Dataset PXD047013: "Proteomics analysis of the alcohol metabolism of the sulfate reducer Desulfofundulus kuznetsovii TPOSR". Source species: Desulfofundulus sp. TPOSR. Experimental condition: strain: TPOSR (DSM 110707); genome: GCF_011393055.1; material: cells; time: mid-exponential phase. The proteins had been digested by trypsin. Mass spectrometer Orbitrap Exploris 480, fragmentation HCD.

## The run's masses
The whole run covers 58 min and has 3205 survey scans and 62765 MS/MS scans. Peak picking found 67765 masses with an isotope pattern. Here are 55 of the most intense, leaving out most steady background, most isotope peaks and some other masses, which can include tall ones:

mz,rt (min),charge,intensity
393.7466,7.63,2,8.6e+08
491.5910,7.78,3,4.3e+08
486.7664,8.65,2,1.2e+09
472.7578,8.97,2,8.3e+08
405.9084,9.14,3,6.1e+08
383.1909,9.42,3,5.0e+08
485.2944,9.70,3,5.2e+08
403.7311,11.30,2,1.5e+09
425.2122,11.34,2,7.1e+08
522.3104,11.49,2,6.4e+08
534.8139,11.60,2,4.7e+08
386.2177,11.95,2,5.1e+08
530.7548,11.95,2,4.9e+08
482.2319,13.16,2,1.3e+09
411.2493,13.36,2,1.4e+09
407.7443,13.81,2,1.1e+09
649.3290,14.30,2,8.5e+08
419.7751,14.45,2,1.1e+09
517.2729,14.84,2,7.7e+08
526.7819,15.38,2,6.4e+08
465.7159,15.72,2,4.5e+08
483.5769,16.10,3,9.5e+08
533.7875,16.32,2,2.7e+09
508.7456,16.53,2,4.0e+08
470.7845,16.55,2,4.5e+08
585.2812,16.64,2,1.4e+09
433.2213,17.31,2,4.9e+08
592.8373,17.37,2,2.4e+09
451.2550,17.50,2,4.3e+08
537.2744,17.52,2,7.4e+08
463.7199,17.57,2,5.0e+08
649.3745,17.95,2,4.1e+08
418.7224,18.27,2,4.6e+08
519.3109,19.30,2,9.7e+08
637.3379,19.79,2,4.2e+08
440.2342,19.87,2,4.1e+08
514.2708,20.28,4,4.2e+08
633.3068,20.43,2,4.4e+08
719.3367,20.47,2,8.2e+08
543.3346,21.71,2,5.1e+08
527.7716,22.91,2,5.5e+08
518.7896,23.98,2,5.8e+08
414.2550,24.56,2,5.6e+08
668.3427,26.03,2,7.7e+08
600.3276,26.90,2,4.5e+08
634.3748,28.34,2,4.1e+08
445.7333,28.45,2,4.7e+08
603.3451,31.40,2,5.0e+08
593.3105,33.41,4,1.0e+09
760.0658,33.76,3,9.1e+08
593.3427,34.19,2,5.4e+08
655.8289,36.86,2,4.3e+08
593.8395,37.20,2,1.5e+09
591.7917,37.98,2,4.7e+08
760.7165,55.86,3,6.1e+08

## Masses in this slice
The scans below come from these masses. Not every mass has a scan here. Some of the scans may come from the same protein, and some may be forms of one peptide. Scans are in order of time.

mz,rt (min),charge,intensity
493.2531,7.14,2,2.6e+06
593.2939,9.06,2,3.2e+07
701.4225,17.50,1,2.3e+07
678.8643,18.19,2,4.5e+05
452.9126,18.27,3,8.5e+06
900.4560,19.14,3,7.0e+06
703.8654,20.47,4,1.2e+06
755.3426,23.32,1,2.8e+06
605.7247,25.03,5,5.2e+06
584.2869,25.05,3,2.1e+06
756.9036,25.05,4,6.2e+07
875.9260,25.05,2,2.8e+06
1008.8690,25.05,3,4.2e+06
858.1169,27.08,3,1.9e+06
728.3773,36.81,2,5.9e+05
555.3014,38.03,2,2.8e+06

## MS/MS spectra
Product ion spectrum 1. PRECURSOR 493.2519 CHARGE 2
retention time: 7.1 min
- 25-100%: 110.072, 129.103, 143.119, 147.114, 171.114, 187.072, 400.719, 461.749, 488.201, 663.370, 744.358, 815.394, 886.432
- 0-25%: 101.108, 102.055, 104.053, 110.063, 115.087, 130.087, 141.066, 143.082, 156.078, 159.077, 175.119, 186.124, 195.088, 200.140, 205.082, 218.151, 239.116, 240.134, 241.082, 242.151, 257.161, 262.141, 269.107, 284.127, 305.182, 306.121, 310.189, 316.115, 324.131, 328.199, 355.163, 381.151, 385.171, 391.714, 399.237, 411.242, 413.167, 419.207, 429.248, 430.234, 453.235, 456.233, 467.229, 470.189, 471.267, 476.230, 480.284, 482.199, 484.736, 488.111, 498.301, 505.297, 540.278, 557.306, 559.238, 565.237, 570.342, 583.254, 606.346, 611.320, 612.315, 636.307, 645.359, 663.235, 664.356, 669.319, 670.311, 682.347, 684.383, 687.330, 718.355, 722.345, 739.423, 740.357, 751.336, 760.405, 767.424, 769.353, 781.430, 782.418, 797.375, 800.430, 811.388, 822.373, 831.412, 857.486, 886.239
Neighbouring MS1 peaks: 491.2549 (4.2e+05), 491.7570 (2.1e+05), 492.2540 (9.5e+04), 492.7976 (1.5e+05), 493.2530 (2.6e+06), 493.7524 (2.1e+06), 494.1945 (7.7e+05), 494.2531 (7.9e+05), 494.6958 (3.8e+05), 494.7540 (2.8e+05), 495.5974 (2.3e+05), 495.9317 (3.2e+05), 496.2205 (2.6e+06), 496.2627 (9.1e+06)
Candidate: VAAGKAPGEEG
Probability: 99%
Source protein: NADH-quinone oxidoreductase subunit I (SAMN02745219_02984, A0A1M6KW33, Desulfofundulus thermosubterraneus)
Peak assignments:
- y5, 488.201
- a2, 143.119
- b2, 171.114
- y9, 815.394
- y2-H2O, 187.072
- y10, 886.432
- y8, 744.358
- y6, 559.238
- Imm-E, 102.055
- b9, 781.430
- int(AAGK), 328.199
- int(PGEE), 413.167
- p-NH3++, 484.736
- int(PGE), 284.127
- y7-H2O, 669.319
- int(AGK), 257.161
- y5-H2O, 470.189
- y2, 205.082
- b3, 242.151
- y7, 687.330
- int(APGE), 355.163
- b6, 498.301
- y9-H2O, 797.375
- y3-H2O, 316.115
- Imm-K, 101.108
- y7-NH3, 670.311

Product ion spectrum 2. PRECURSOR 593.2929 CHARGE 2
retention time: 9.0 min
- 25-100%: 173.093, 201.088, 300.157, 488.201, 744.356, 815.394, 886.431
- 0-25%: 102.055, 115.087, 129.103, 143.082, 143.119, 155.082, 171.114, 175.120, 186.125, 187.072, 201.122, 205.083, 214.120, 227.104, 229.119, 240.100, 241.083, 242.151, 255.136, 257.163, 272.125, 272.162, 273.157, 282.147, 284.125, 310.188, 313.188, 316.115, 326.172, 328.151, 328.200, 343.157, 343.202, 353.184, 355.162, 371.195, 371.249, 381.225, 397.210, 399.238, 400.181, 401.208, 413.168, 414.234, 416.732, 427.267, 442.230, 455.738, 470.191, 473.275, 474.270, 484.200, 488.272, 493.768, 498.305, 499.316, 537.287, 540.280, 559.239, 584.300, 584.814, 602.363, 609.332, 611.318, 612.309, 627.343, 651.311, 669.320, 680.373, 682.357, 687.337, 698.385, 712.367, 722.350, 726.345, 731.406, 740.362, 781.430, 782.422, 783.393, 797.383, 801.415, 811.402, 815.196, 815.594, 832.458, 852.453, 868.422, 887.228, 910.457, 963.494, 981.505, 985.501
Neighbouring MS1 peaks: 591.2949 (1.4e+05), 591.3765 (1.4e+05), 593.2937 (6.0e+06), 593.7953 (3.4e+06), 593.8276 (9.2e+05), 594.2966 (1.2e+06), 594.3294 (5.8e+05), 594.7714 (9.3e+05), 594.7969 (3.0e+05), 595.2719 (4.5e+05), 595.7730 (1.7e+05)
Compared with scan 1, this peptide measures about 200.08 Da heavier. Recurring here: scan 1's y2, y5, y6, y7, y8, y9 and y10. Moved by the same mass: that scan's b2 to 371.195 (b4 here), b3 to 442.230 (b5 here), b6 to 698.385 (b8 here), b9 to 981.505 (b11 here).
Candidate: AEVAAGKAPGEEG
Probability: 99%
Source protein: NADH-quinone oxidoreductase subunit I (SAMN02745219_02984, A0A1M6KW33, Desulfofundulus thermosubterraneus)
Peak assignments:
- b2, 201.088
- y5, 488.201
- y9, 815.394
- y10, 886.431
- b3, 300.157
- y8, 744.356
- a2, 173.093
- y6, 559.239
- int(VA), 171.114
- y2-H2O, 187.072
- b4, 371.195
- y11, 985.501
- b8, 698.385
- int(PGEE), 413.168
- int(VA-CO), 143.119
- int(AAGK), 328.200
- Imm-E, 102.055
- b11, 981.505
- int(PGE), 284.125
- int(GK), 186.125
- b5, 442.230
- int(PG), 155.082
- y2, 205.083
- y7, 687.337
- y7-H2O, 669.320
- y5-H2O, 470.191
- a5, 414.234
- int(VAA), 242.151
- a3, 272.162
- b3-H2O, 282.147
- int(AA), 143.082
- int(APGE), 355.162
- y10-H2O, 868.422
- b8-H2O, 680.373
- y9-H2O, 797.383
- b4-H2O, 353.184
- int(AGK), 257.163
- y3-H2O, 316.115
- y8-H2O, 726.345
- a4, 343.202
- int(EV), 229.119
- b7-H2O, 609.332
- int(AA-CO), 115.087
- b11-H2O, 963.494

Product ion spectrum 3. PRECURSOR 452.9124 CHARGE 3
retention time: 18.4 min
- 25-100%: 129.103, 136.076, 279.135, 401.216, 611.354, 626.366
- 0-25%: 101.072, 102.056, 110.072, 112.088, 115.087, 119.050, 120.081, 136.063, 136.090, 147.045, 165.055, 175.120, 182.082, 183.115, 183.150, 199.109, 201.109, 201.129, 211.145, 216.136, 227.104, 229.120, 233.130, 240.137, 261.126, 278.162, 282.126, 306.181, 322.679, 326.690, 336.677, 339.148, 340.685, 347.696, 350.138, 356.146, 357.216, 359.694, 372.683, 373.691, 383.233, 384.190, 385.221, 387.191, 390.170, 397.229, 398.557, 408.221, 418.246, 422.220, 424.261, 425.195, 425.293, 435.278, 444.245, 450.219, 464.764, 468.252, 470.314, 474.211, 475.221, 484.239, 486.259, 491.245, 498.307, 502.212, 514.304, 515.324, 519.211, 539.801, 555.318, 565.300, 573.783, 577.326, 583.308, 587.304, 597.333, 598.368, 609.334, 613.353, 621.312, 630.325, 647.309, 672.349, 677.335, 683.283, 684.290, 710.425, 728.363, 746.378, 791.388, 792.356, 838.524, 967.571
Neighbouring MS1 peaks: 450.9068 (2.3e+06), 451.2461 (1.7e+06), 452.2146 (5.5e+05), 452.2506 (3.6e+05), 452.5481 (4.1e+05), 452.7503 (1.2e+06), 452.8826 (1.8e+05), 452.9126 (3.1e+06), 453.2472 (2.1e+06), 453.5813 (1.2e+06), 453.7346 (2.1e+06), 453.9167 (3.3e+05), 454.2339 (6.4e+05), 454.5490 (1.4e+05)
Candidate: YPEEKVPLPER
Probability: 99%
Source protein: NADH-quinone oxidoreductase subunit I (SAMN02745219_02984, A0A1M6KW33, Desulfofundulus thermosubterraneus)
Peak assignments:
- Imm-Y, 136.076
- y5, 611.354
- y3, 401.216
- y1, 175.120
- y10+++, 398.557
- y5++, 306.181
- y10++, 597.333
- int(PL-CO), 183.150
- y6, 710.425
- y4, 514.304
- int(PE), 227.104
- int(PEE), 356.146
- a2, 233.130
- b5, 647.309
- y3-NH3, 384.190
- int(PL), 211.145
- int(PE-CO), 199.109
- y8, 967.571
- b6, 746.378
- b6-H2O, 728.363
- b4, 519.211
- int(EEKV), 486.259
- y7, 838.524
- b2, 261.126
- b7++, 422.220
- Imm-E, 102.056
- y9-H2O++, 539.801
- Imm-R-NH3, 112.088
- y3++, 201.109
- int(EEK), 387.191
- int(EKV), 357.216
- b3, 390.170
- b6++, 373.691

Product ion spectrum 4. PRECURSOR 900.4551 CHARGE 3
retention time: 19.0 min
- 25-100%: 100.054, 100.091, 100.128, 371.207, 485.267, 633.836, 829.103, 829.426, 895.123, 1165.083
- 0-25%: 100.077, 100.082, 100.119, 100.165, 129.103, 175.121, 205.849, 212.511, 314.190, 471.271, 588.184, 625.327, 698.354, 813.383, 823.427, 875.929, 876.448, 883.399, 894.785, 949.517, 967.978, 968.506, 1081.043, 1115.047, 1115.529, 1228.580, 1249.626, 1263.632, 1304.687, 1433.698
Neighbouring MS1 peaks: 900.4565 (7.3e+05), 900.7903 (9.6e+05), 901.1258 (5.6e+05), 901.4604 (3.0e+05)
Candidate: VDRPAPEALPEEEPAEAAAERPAGAR
Probability: 90%
Source protein: NADH-quinone oxidoreductase subunit I (SAMN02745219_02984, A0A1M6KW33, Desulfofundulus thermosubterraneus)
Peak assignments:
- y13++, 633.836
- p-NH3+++ iso1, 895.123
- y23++, 1165.083
- y10++, 485.267
- b3, 371.207
- p-NH3+++, 894.785
- b13, 1433.698
- y21++, 1081.043
- y1, 175.121
- y13-NH3, 1249.626
- y14++, 698.354
- y5, 471.271
- b9, 949.517
- y19++, 967.978
- y6++, 314.190
- y17++, 875.929
- y13-NH3++, 625.327
- b21++, 1115.047

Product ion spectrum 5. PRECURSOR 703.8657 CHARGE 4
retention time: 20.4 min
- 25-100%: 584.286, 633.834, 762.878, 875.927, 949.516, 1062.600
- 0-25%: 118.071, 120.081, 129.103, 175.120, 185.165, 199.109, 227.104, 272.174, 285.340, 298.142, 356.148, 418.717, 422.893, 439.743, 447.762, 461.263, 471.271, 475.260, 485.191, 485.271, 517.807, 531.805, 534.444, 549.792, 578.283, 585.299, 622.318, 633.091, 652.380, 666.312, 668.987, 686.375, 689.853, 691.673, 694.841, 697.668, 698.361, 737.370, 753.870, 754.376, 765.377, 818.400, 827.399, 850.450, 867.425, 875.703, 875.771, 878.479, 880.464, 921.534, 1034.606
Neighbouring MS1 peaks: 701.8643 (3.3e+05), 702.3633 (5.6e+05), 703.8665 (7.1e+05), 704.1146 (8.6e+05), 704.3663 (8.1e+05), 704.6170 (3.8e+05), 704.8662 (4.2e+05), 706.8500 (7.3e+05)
Against scan 4, the neutral mass is about 113.09 Da heavier. Shared peaks include that scan's y1, y5, y10++, y13++, y14++ and y17++. Moved by the same mass: scan 4's b9 to 1062.600 (b10 here).
Candidate: LVDRPAPEALPEEEPAEAAAERPAGAR
Probability: 99%
Source protein: NADH-quinone oxidoreductase subunit I (SAMN02745219_02984, A0A1M6KW33, Desulfofundulus thermosubterraneus)
Peak assignments:
- y17++, 875.927
- y17+++, 584.286
- y13++, 633.834
- b10, 1062.600
- b9, 949.516
- y15++, 762.878
- y16++, 827.399
- a10, 1034.606
- b9++, 475.260
- int(PE), 227.104
- y14++, 698.361
- b8, 878.479
- b6, 652.380
- int(PEE), 356.148
- b8++, 439.743
- int(PE-CO), 199.109
- y25+++, 867.425
- int(PEEE), 485.191
- b10++, 531.805
- y16-H2O++, 818.400
- y11++, 549.792
- int(APE), 298.142
- y10++, 485.271
- y1, 175.120
- b14-NH3++, 765.377
- y13+++, 422.893
- y15-H2O++ iso1, 754.376
- a2, 185.165
- y15-H2O++, 753.870
- y5, 471.271

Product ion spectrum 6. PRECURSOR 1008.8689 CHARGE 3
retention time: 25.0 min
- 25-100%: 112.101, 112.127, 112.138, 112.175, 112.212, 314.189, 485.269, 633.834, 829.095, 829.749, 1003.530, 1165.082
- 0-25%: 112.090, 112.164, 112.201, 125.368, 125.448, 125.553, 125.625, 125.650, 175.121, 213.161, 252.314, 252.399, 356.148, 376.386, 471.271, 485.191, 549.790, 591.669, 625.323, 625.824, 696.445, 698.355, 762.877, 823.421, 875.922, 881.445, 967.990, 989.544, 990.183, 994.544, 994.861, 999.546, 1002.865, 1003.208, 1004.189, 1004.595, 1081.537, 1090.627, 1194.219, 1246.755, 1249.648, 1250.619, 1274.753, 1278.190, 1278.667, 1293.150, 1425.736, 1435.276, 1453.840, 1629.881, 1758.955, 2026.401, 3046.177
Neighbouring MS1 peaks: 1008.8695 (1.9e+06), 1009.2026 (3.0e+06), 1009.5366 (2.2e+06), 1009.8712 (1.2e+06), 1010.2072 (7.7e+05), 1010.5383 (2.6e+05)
Relative to scan 5, this peptide measures about 212.15 Da heavier. Recurring here: scan 5's y1, y5, y10++, y11++, y13++, y14++, y15++ and y17++. Shifted by that mass: scan 5's b8 to 1090.627 (b10 here), b10 to 1274.753 (b12 here).
Candidate: LVLVDRPAPEALPEEEPAEAAAERPAGAR
Probability: 90%
Source protein: NADH-quinone oxidoreductase subunit I (SAMN02745219_02984, A0A1M6KW33, Desulfofundulus thermosubterraneus)
Peak assignments:
- y13++, 633.834
- y10++, 485.269
- y23++, 1165.082
- y6++, 314.189
- b12, 1274.753
- y14++, 698.355
- y11-NH3, 1081.537
- y15++, 762.877
- y19++, 967.990
- y1, 175.121
- y5, 471.271
- y13-NH3, 1249.648
- p-H2O+++ iso1, 1003.208
- b6, 696.445
- y17++, 875.922
- b16, 1758.955
- b10, 1090.627
- b2, 213.161
- b28++, 1425.736
- int(PEEE), 485.191
- int(PEE), 356.148
- a12, 1246.755
- p-H2O+++, 1002.865
- b15, 1629.881
- y13-NH3++ iso1, 625.824
- y13-NH3++, 625.323
- y11++, 549.790

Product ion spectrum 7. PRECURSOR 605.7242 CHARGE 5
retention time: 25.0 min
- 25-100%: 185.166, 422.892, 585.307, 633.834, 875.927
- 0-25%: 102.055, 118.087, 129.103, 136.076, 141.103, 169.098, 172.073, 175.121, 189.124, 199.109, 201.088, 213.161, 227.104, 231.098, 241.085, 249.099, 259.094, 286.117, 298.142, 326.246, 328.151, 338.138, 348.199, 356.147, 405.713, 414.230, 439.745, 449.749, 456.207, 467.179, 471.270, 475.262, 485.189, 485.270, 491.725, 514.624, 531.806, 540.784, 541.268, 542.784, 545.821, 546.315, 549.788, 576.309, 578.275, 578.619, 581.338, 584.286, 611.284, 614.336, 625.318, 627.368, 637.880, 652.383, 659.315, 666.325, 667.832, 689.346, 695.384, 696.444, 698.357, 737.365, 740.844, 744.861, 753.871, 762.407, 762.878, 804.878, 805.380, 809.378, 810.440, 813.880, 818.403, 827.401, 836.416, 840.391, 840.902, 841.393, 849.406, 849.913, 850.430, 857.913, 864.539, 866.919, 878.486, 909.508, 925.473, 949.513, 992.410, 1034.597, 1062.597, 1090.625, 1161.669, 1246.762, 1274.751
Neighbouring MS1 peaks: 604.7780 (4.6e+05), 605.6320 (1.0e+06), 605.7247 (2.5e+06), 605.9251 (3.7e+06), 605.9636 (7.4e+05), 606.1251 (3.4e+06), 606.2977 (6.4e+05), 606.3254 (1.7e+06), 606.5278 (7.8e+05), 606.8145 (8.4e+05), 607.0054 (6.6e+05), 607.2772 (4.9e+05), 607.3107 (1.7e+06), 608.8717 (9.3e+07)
The same neutral mass as scan 6, in a different charge state and at about the same time. Recurring here: that scan's y1, y5, y10++, y11++, y13++, y14++, y15++ and y17++.
Candidate: LVLVDRPAPEALPEEEPAEAAAERPAGAR
Probability: 99%
Source protein: NADH-quinone oxidoreductase subunit I (SAMN02745219_02984, A0A1M6KW33, Desulfofundulus thermosubterraneus)
Peak assignments:
- y13++, 633.834
- y13+++, 422.892
- y12++, 585.307
- a2, 185.166
- y17++, 875.927
- b12, 1274.751
- int(PEE), 356.147
- y11++, 549.788
- b2, 213.161
- y17+++, 584.286
- Imm-E, 102.055
- int(PE), 227.104
- y10++, 485.270
- y15++, 762.878
- int(PEEE), 485.189
- b11, 1161.669
- b11++, 581.338
- y14++, 698.357
- y9++, 449.749
- int(PE-CO), 199.109
- y16++, 827.401
- int(PA-CO), 141.103
- b8, 864.539
- y15-H2O++, 753.871
- int(APE), 298.142
- int(EE), 259.094
- int(PA), 169.098
- y8++, 414.230
- a12, 1246.762
- b10++, 545.821
- b10, 1090.625
- y1, 175.121
- b3, 326.246
- y5, 471.270
- y14-H2O++, 689.346
- y13-NH3++, 625.318
- y17-H2O++, 866.919
- int(EE-H2O), 241.085
- b12++, 637.880
- int(EE-CO), 231.098
- int(EA), 201.088
- b6, 696.444
- y6, 627.368
- int(PEE-H2O), 338.138
- y11-H2O++, 540.784
- y8-NH3++, 405.713

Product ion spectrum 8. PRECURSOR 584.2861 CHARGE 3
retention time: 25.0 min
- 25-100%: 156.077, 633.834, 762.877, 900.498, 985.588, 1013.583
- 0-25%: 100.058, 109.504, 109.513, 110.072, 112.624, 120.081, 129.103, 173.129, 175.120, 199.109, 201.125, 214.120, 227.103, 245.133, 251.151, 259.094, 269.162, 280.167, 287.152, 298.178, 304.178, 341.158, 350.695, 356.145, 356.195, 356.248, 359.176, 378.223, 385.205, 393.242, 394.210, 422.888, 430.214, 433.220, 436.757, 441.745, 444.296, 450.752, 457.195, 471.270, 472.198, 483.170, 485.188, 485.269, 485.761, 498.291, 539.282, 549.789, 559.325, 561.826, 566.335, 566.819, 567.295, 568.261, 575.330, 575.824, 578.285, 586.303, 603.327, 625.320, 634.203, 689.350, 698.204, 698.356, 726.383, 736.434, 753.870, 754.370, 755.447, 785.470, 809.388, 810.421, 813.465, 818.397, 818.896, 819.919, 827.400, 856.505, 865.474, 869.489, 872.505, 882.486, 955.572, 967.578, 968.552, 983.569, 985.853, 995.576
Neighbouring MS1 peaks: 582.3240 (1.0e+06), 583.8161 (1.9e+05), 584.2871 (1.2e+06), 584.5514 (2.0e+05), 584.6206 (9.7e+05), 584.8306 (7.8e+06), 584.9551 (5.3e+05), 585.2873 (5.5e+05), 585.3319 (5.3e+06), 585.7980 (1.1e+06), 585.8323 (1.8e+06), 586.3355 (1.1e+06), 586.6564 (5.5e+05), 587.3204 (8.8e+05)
Relative to scan 4, the neutral mass is about 948.51 Da lighter. Shared peaks include scan 4's y1, y5, y10++, y13++ and y14++. Moved by the same mass: scan 4's b13 to 485.188 (b4 here).
Candidate: PEEEPAEAAAERPAGAR
Probability: 99%
Source protein: NADH-quinone oxidoreductase subunit I (SAMN02745219_02984, A0A1M6KW33, Desulfofundulus thermosubterraneus)
Peak assignments:
- y13++, 633.834
- y15++, 762.877
- y16++, 827.400
- y14++, 698.356
- a2, 199.109
- b2, 227.103
- b4, 485.188
- b3, 356.145
- y10++, 485.269
- y15-NH3++, 754.370
- y16-H2O++ iso1, 818.896
- y15-H2O++, 753.870
- y16-H2O++, 818.397
- p-H2O+++, 578.285
- y5, 471.270
- int(AAA), 214.120
- y14-H2O++, 689.350
- y1, 175.120
- y13-NH3++, 625.320
- y11++, 549.789
- y8-NH3, 810.421
- a4, 457.195

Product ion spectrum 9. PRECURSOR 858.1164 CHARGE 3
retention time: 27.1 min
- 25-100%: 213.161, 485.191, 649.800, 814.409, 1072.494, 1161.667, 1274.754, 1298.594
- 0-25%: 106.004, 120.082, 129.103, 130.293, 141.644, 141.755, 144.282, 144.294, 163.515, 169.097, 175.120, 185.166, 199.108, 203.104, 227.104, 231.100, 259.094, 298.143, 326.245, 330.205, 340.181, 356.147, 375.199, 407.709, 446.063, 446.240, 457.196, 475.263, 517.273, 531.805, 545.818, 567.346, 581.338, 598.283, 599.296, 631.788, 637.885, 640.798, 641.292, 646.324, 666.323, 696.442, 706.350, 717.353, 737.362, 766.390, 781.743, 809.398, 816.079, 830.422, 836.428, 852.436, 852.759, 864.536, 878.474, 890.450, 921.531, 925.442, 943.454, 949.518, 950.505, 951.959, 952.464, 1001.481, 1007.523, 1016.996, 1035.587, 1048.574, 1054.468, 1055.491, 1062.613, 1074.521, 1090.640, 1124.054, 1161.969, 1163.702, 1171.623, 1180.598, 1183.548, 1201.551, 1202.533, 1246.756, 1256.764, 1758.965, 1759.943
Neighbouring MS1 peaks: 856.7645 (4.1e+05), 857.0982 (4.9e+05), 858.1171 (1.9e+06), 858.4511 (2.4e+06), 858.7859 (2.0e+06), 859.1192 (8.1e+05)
Relative to scan 7, the neutral mass is about 452.26 Da lighter. The peaks in common include scan 7's b8, b10, b10++, b11, b11++, b12, b12++ and y1. Shifted by that mass, divided by the ion's charge: that scan's y13++ to 407.709 (y8++ here), y17++ to 649.800 (y12++ here).
Candidate: LVLVDRPAPEALPEEEPAEAAAER
Probability: 99%
Source protein: NADH-quinone oxidoreductase subunit I (SAMN02745219_02984, A0A1M6KW33, Desulfofundulus thermosubterraneus)
Peak assignments:
- y8, 814.409
- y12, 1298.594
- b12, 1274.754
- y12++, 649.800
- b11, 1161.667
- int(PEEE), 485.191
- b2, 213.161
- y10, 1072.494
- a12, 1246.756
- y9, 943.454
- a2, 185.166
- int(PE), 227.104
- int(PEE), 356.147
- y8++, 407.709
- y22++, 1180.598
- b11++, 581.338
- y11, 1201.551
- b8, 864.536
- y5, 517.273
- int(PE-CO), 199.108
- y12-H2O++, 640.798
- b10, 1090.640
- b10++, 545.818
- y7, 717.353
- int(APE), 298.143
- y20++, 1074.521
- y12-NH3++, 641.292
- y6, 646.324
- y1, 175.120
- y3, 375.199
- y21++, 1124.054
- y4, 446.240
- b3, 326.245
- int(EE), 259.094
- b12++, 637.885
- y19++, 1016.996
- y13++, 706.350
- y9-H2O, 925.442
- b6, 696.442
- int(PA), 169.097
- p-NH3+++, 852.436
- int(EE-CO), 231.100

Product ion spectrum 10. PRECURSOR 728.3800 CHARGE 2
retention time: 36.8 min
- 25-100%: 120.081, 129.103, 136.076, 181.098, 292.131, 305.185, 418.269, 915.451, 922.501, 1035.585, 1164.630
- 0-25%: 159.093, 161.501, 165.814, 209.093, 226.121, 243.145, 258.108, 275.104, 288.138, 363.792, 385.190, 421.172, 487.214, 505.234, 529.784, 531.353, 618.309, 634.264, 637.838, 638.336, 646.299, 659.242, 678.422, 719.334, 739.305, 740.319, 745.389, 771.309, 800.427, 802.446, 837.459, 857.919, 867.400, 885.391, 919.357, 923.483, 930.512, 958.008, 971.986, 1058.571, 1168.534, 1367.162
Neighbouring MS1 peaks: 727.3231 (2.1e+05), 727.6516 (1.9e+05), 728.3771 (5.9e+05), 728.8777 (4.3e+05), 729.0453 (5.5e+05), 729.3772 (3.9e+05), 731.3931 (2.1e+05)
Candidate: YQELDEFILTGK
Probability: 90%
Source protein: NH(3)-dependent NAD(+) synthetase (nadE, A0A1M6H6M7, Desulfofundulus thermosubterraneus)
Peak assignments:
- Imm-Y, 136.076
- y10, 1164.630
- y1-H2O, 129.103
- b2, 292.131
- y8, 922.501
- Imm-F, 120.081
- y4, 418.269
- y9, 1035.585
- y3, 305.185
- b3, 421.172
- b2-NH3, 275.104
- y5, 531.353
- y11-NH3++, 638.336
- y11-H2O++, 637.838
- y6, 678.422
- int(LDEF), 505.234
- int(QE), 258.108

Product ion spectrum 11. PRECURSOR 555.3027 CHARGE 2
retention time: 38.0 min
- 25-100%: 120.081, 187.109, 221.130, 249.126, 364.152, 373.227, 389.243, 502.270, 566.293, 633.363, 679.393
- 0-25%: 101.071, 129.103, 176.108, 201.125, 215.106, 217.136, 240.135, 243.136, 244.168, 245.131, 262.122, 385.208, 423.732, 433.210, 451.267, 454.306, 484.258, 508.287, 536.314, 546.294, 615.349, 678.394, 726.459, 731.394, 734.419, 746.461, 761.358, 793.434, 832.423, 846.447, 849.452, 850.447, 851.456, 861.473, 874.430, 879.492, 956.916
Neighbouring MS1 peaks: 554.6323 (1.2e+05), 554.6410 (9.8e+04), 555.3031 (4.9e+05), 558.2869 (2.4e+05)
Candidate: TFDIPFKEI
Probability: 99%
Source protein: NH(3)-dependent NAD(+) synthetase (nadE, A0A1M6H6M7, Desulfofundulus thermosubterraneus)
Peak assignments:
- a2, 221.130
- y5, 633.363
- b3, 364.152
- Imm-F, 120.081
- int(PFK), 373.227
- int(PFKE), 502.270
- y3, 389.243
- b2, 249.126
- int(PF), 245.131
- y7, 861.473
- y6, 746.461
- y2-H2O, 243.136
- y5-H2O, 615.349
- b7, 849.452
- int(PF-CO), 217.136
- y4, 536.314
- b7-NH3, 832.423
- p-H2O++, 546.294

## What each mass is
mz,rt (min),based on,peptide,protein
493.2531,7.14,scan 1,VAAGKAPGEEG,NADH-quinone oxidoreductase subunit I (A0A1M6KW33)
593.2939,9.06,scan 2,AEVAAGKAPGEEG,NADH-quinone oxidoreductase subunit I (A0A1M6KW33)
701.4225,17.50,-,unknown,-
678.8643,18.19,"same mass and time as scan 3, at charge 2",YPEEKVPLPER,NADH-quinone oxidoreductase subunit I (A0A1M6KW33)
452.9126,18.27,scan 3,YPEEKVPLPER,NADH-quinone oxidoreductase subunit I (A0A1M6KW33)
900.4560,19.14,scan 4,VDRPAPEALPEEEPAEAAAERPAGAR,NADH-quinone oxidoreductase subunit I (A0A1M6KW33)
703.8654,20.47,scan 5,LVDRPAPEALPEEEPAEAAAERPAGAR,NADH-quinone oxidoreductase subunit I (A0A1M6KW33)
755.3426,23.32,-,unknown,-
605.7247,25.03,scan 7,LVLVDRPAPEALPEEEPAEAAAERPAGAR,NADH-quinone oxidoreductase subunit I (A0A1M6KW33)
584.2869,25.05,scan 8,PEEEPAEAAAERPAGAR,NADH-quinone oxidoreductase subunit I (A0A1M6KW33)
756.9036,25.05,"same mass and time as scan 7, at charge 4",LVLVDRPAPEALPEEEPAEAAAERPAGAR,NADH-quinone oxidoreductase subunit I (A0A1M6KW33)
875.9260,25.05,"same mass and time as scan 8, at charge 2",PEEEPAEAAAERPAGAR,NADH-quinone oxidoreductase subunit I (A0A1M6KW33)
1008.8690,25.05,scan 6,LVLVDRPAPEALPEEEPAEAAAERPAGAR,NADH-quinone oxidoreductase subunit I (A0A1M6KW33)
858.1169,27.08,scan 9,LVLVDRPAPEALPEEEPAEAAAER,NADH-quinone oxidoreductase subunit I (A0A1M6KW33)
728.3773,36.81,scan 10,YQELDEFILTGK,nadE
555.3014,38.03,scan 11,TFDIPFKEI,nadE

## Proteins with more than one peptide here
- Scans 1, 2, 3, 4, 5, 6, 7, 8 and 9: 8 peptides of NADH-quinone oxidoreductase subunit I (SAMN02745219_02984, A0A1M6KW33, Desulfofundulus thermosubterraneus). These scans cover residues 26-36, 119-147 and 153-165 of its 165 residues.
- Scans 10 and 11: 2 peptides of NH(3)-dependent NAD(+) synthetase (nadE, A0A1M6H6M7, Desulfofundulus thermosubterraneus). These scans cover residues 72-80 and 201-212 of its 240 residues.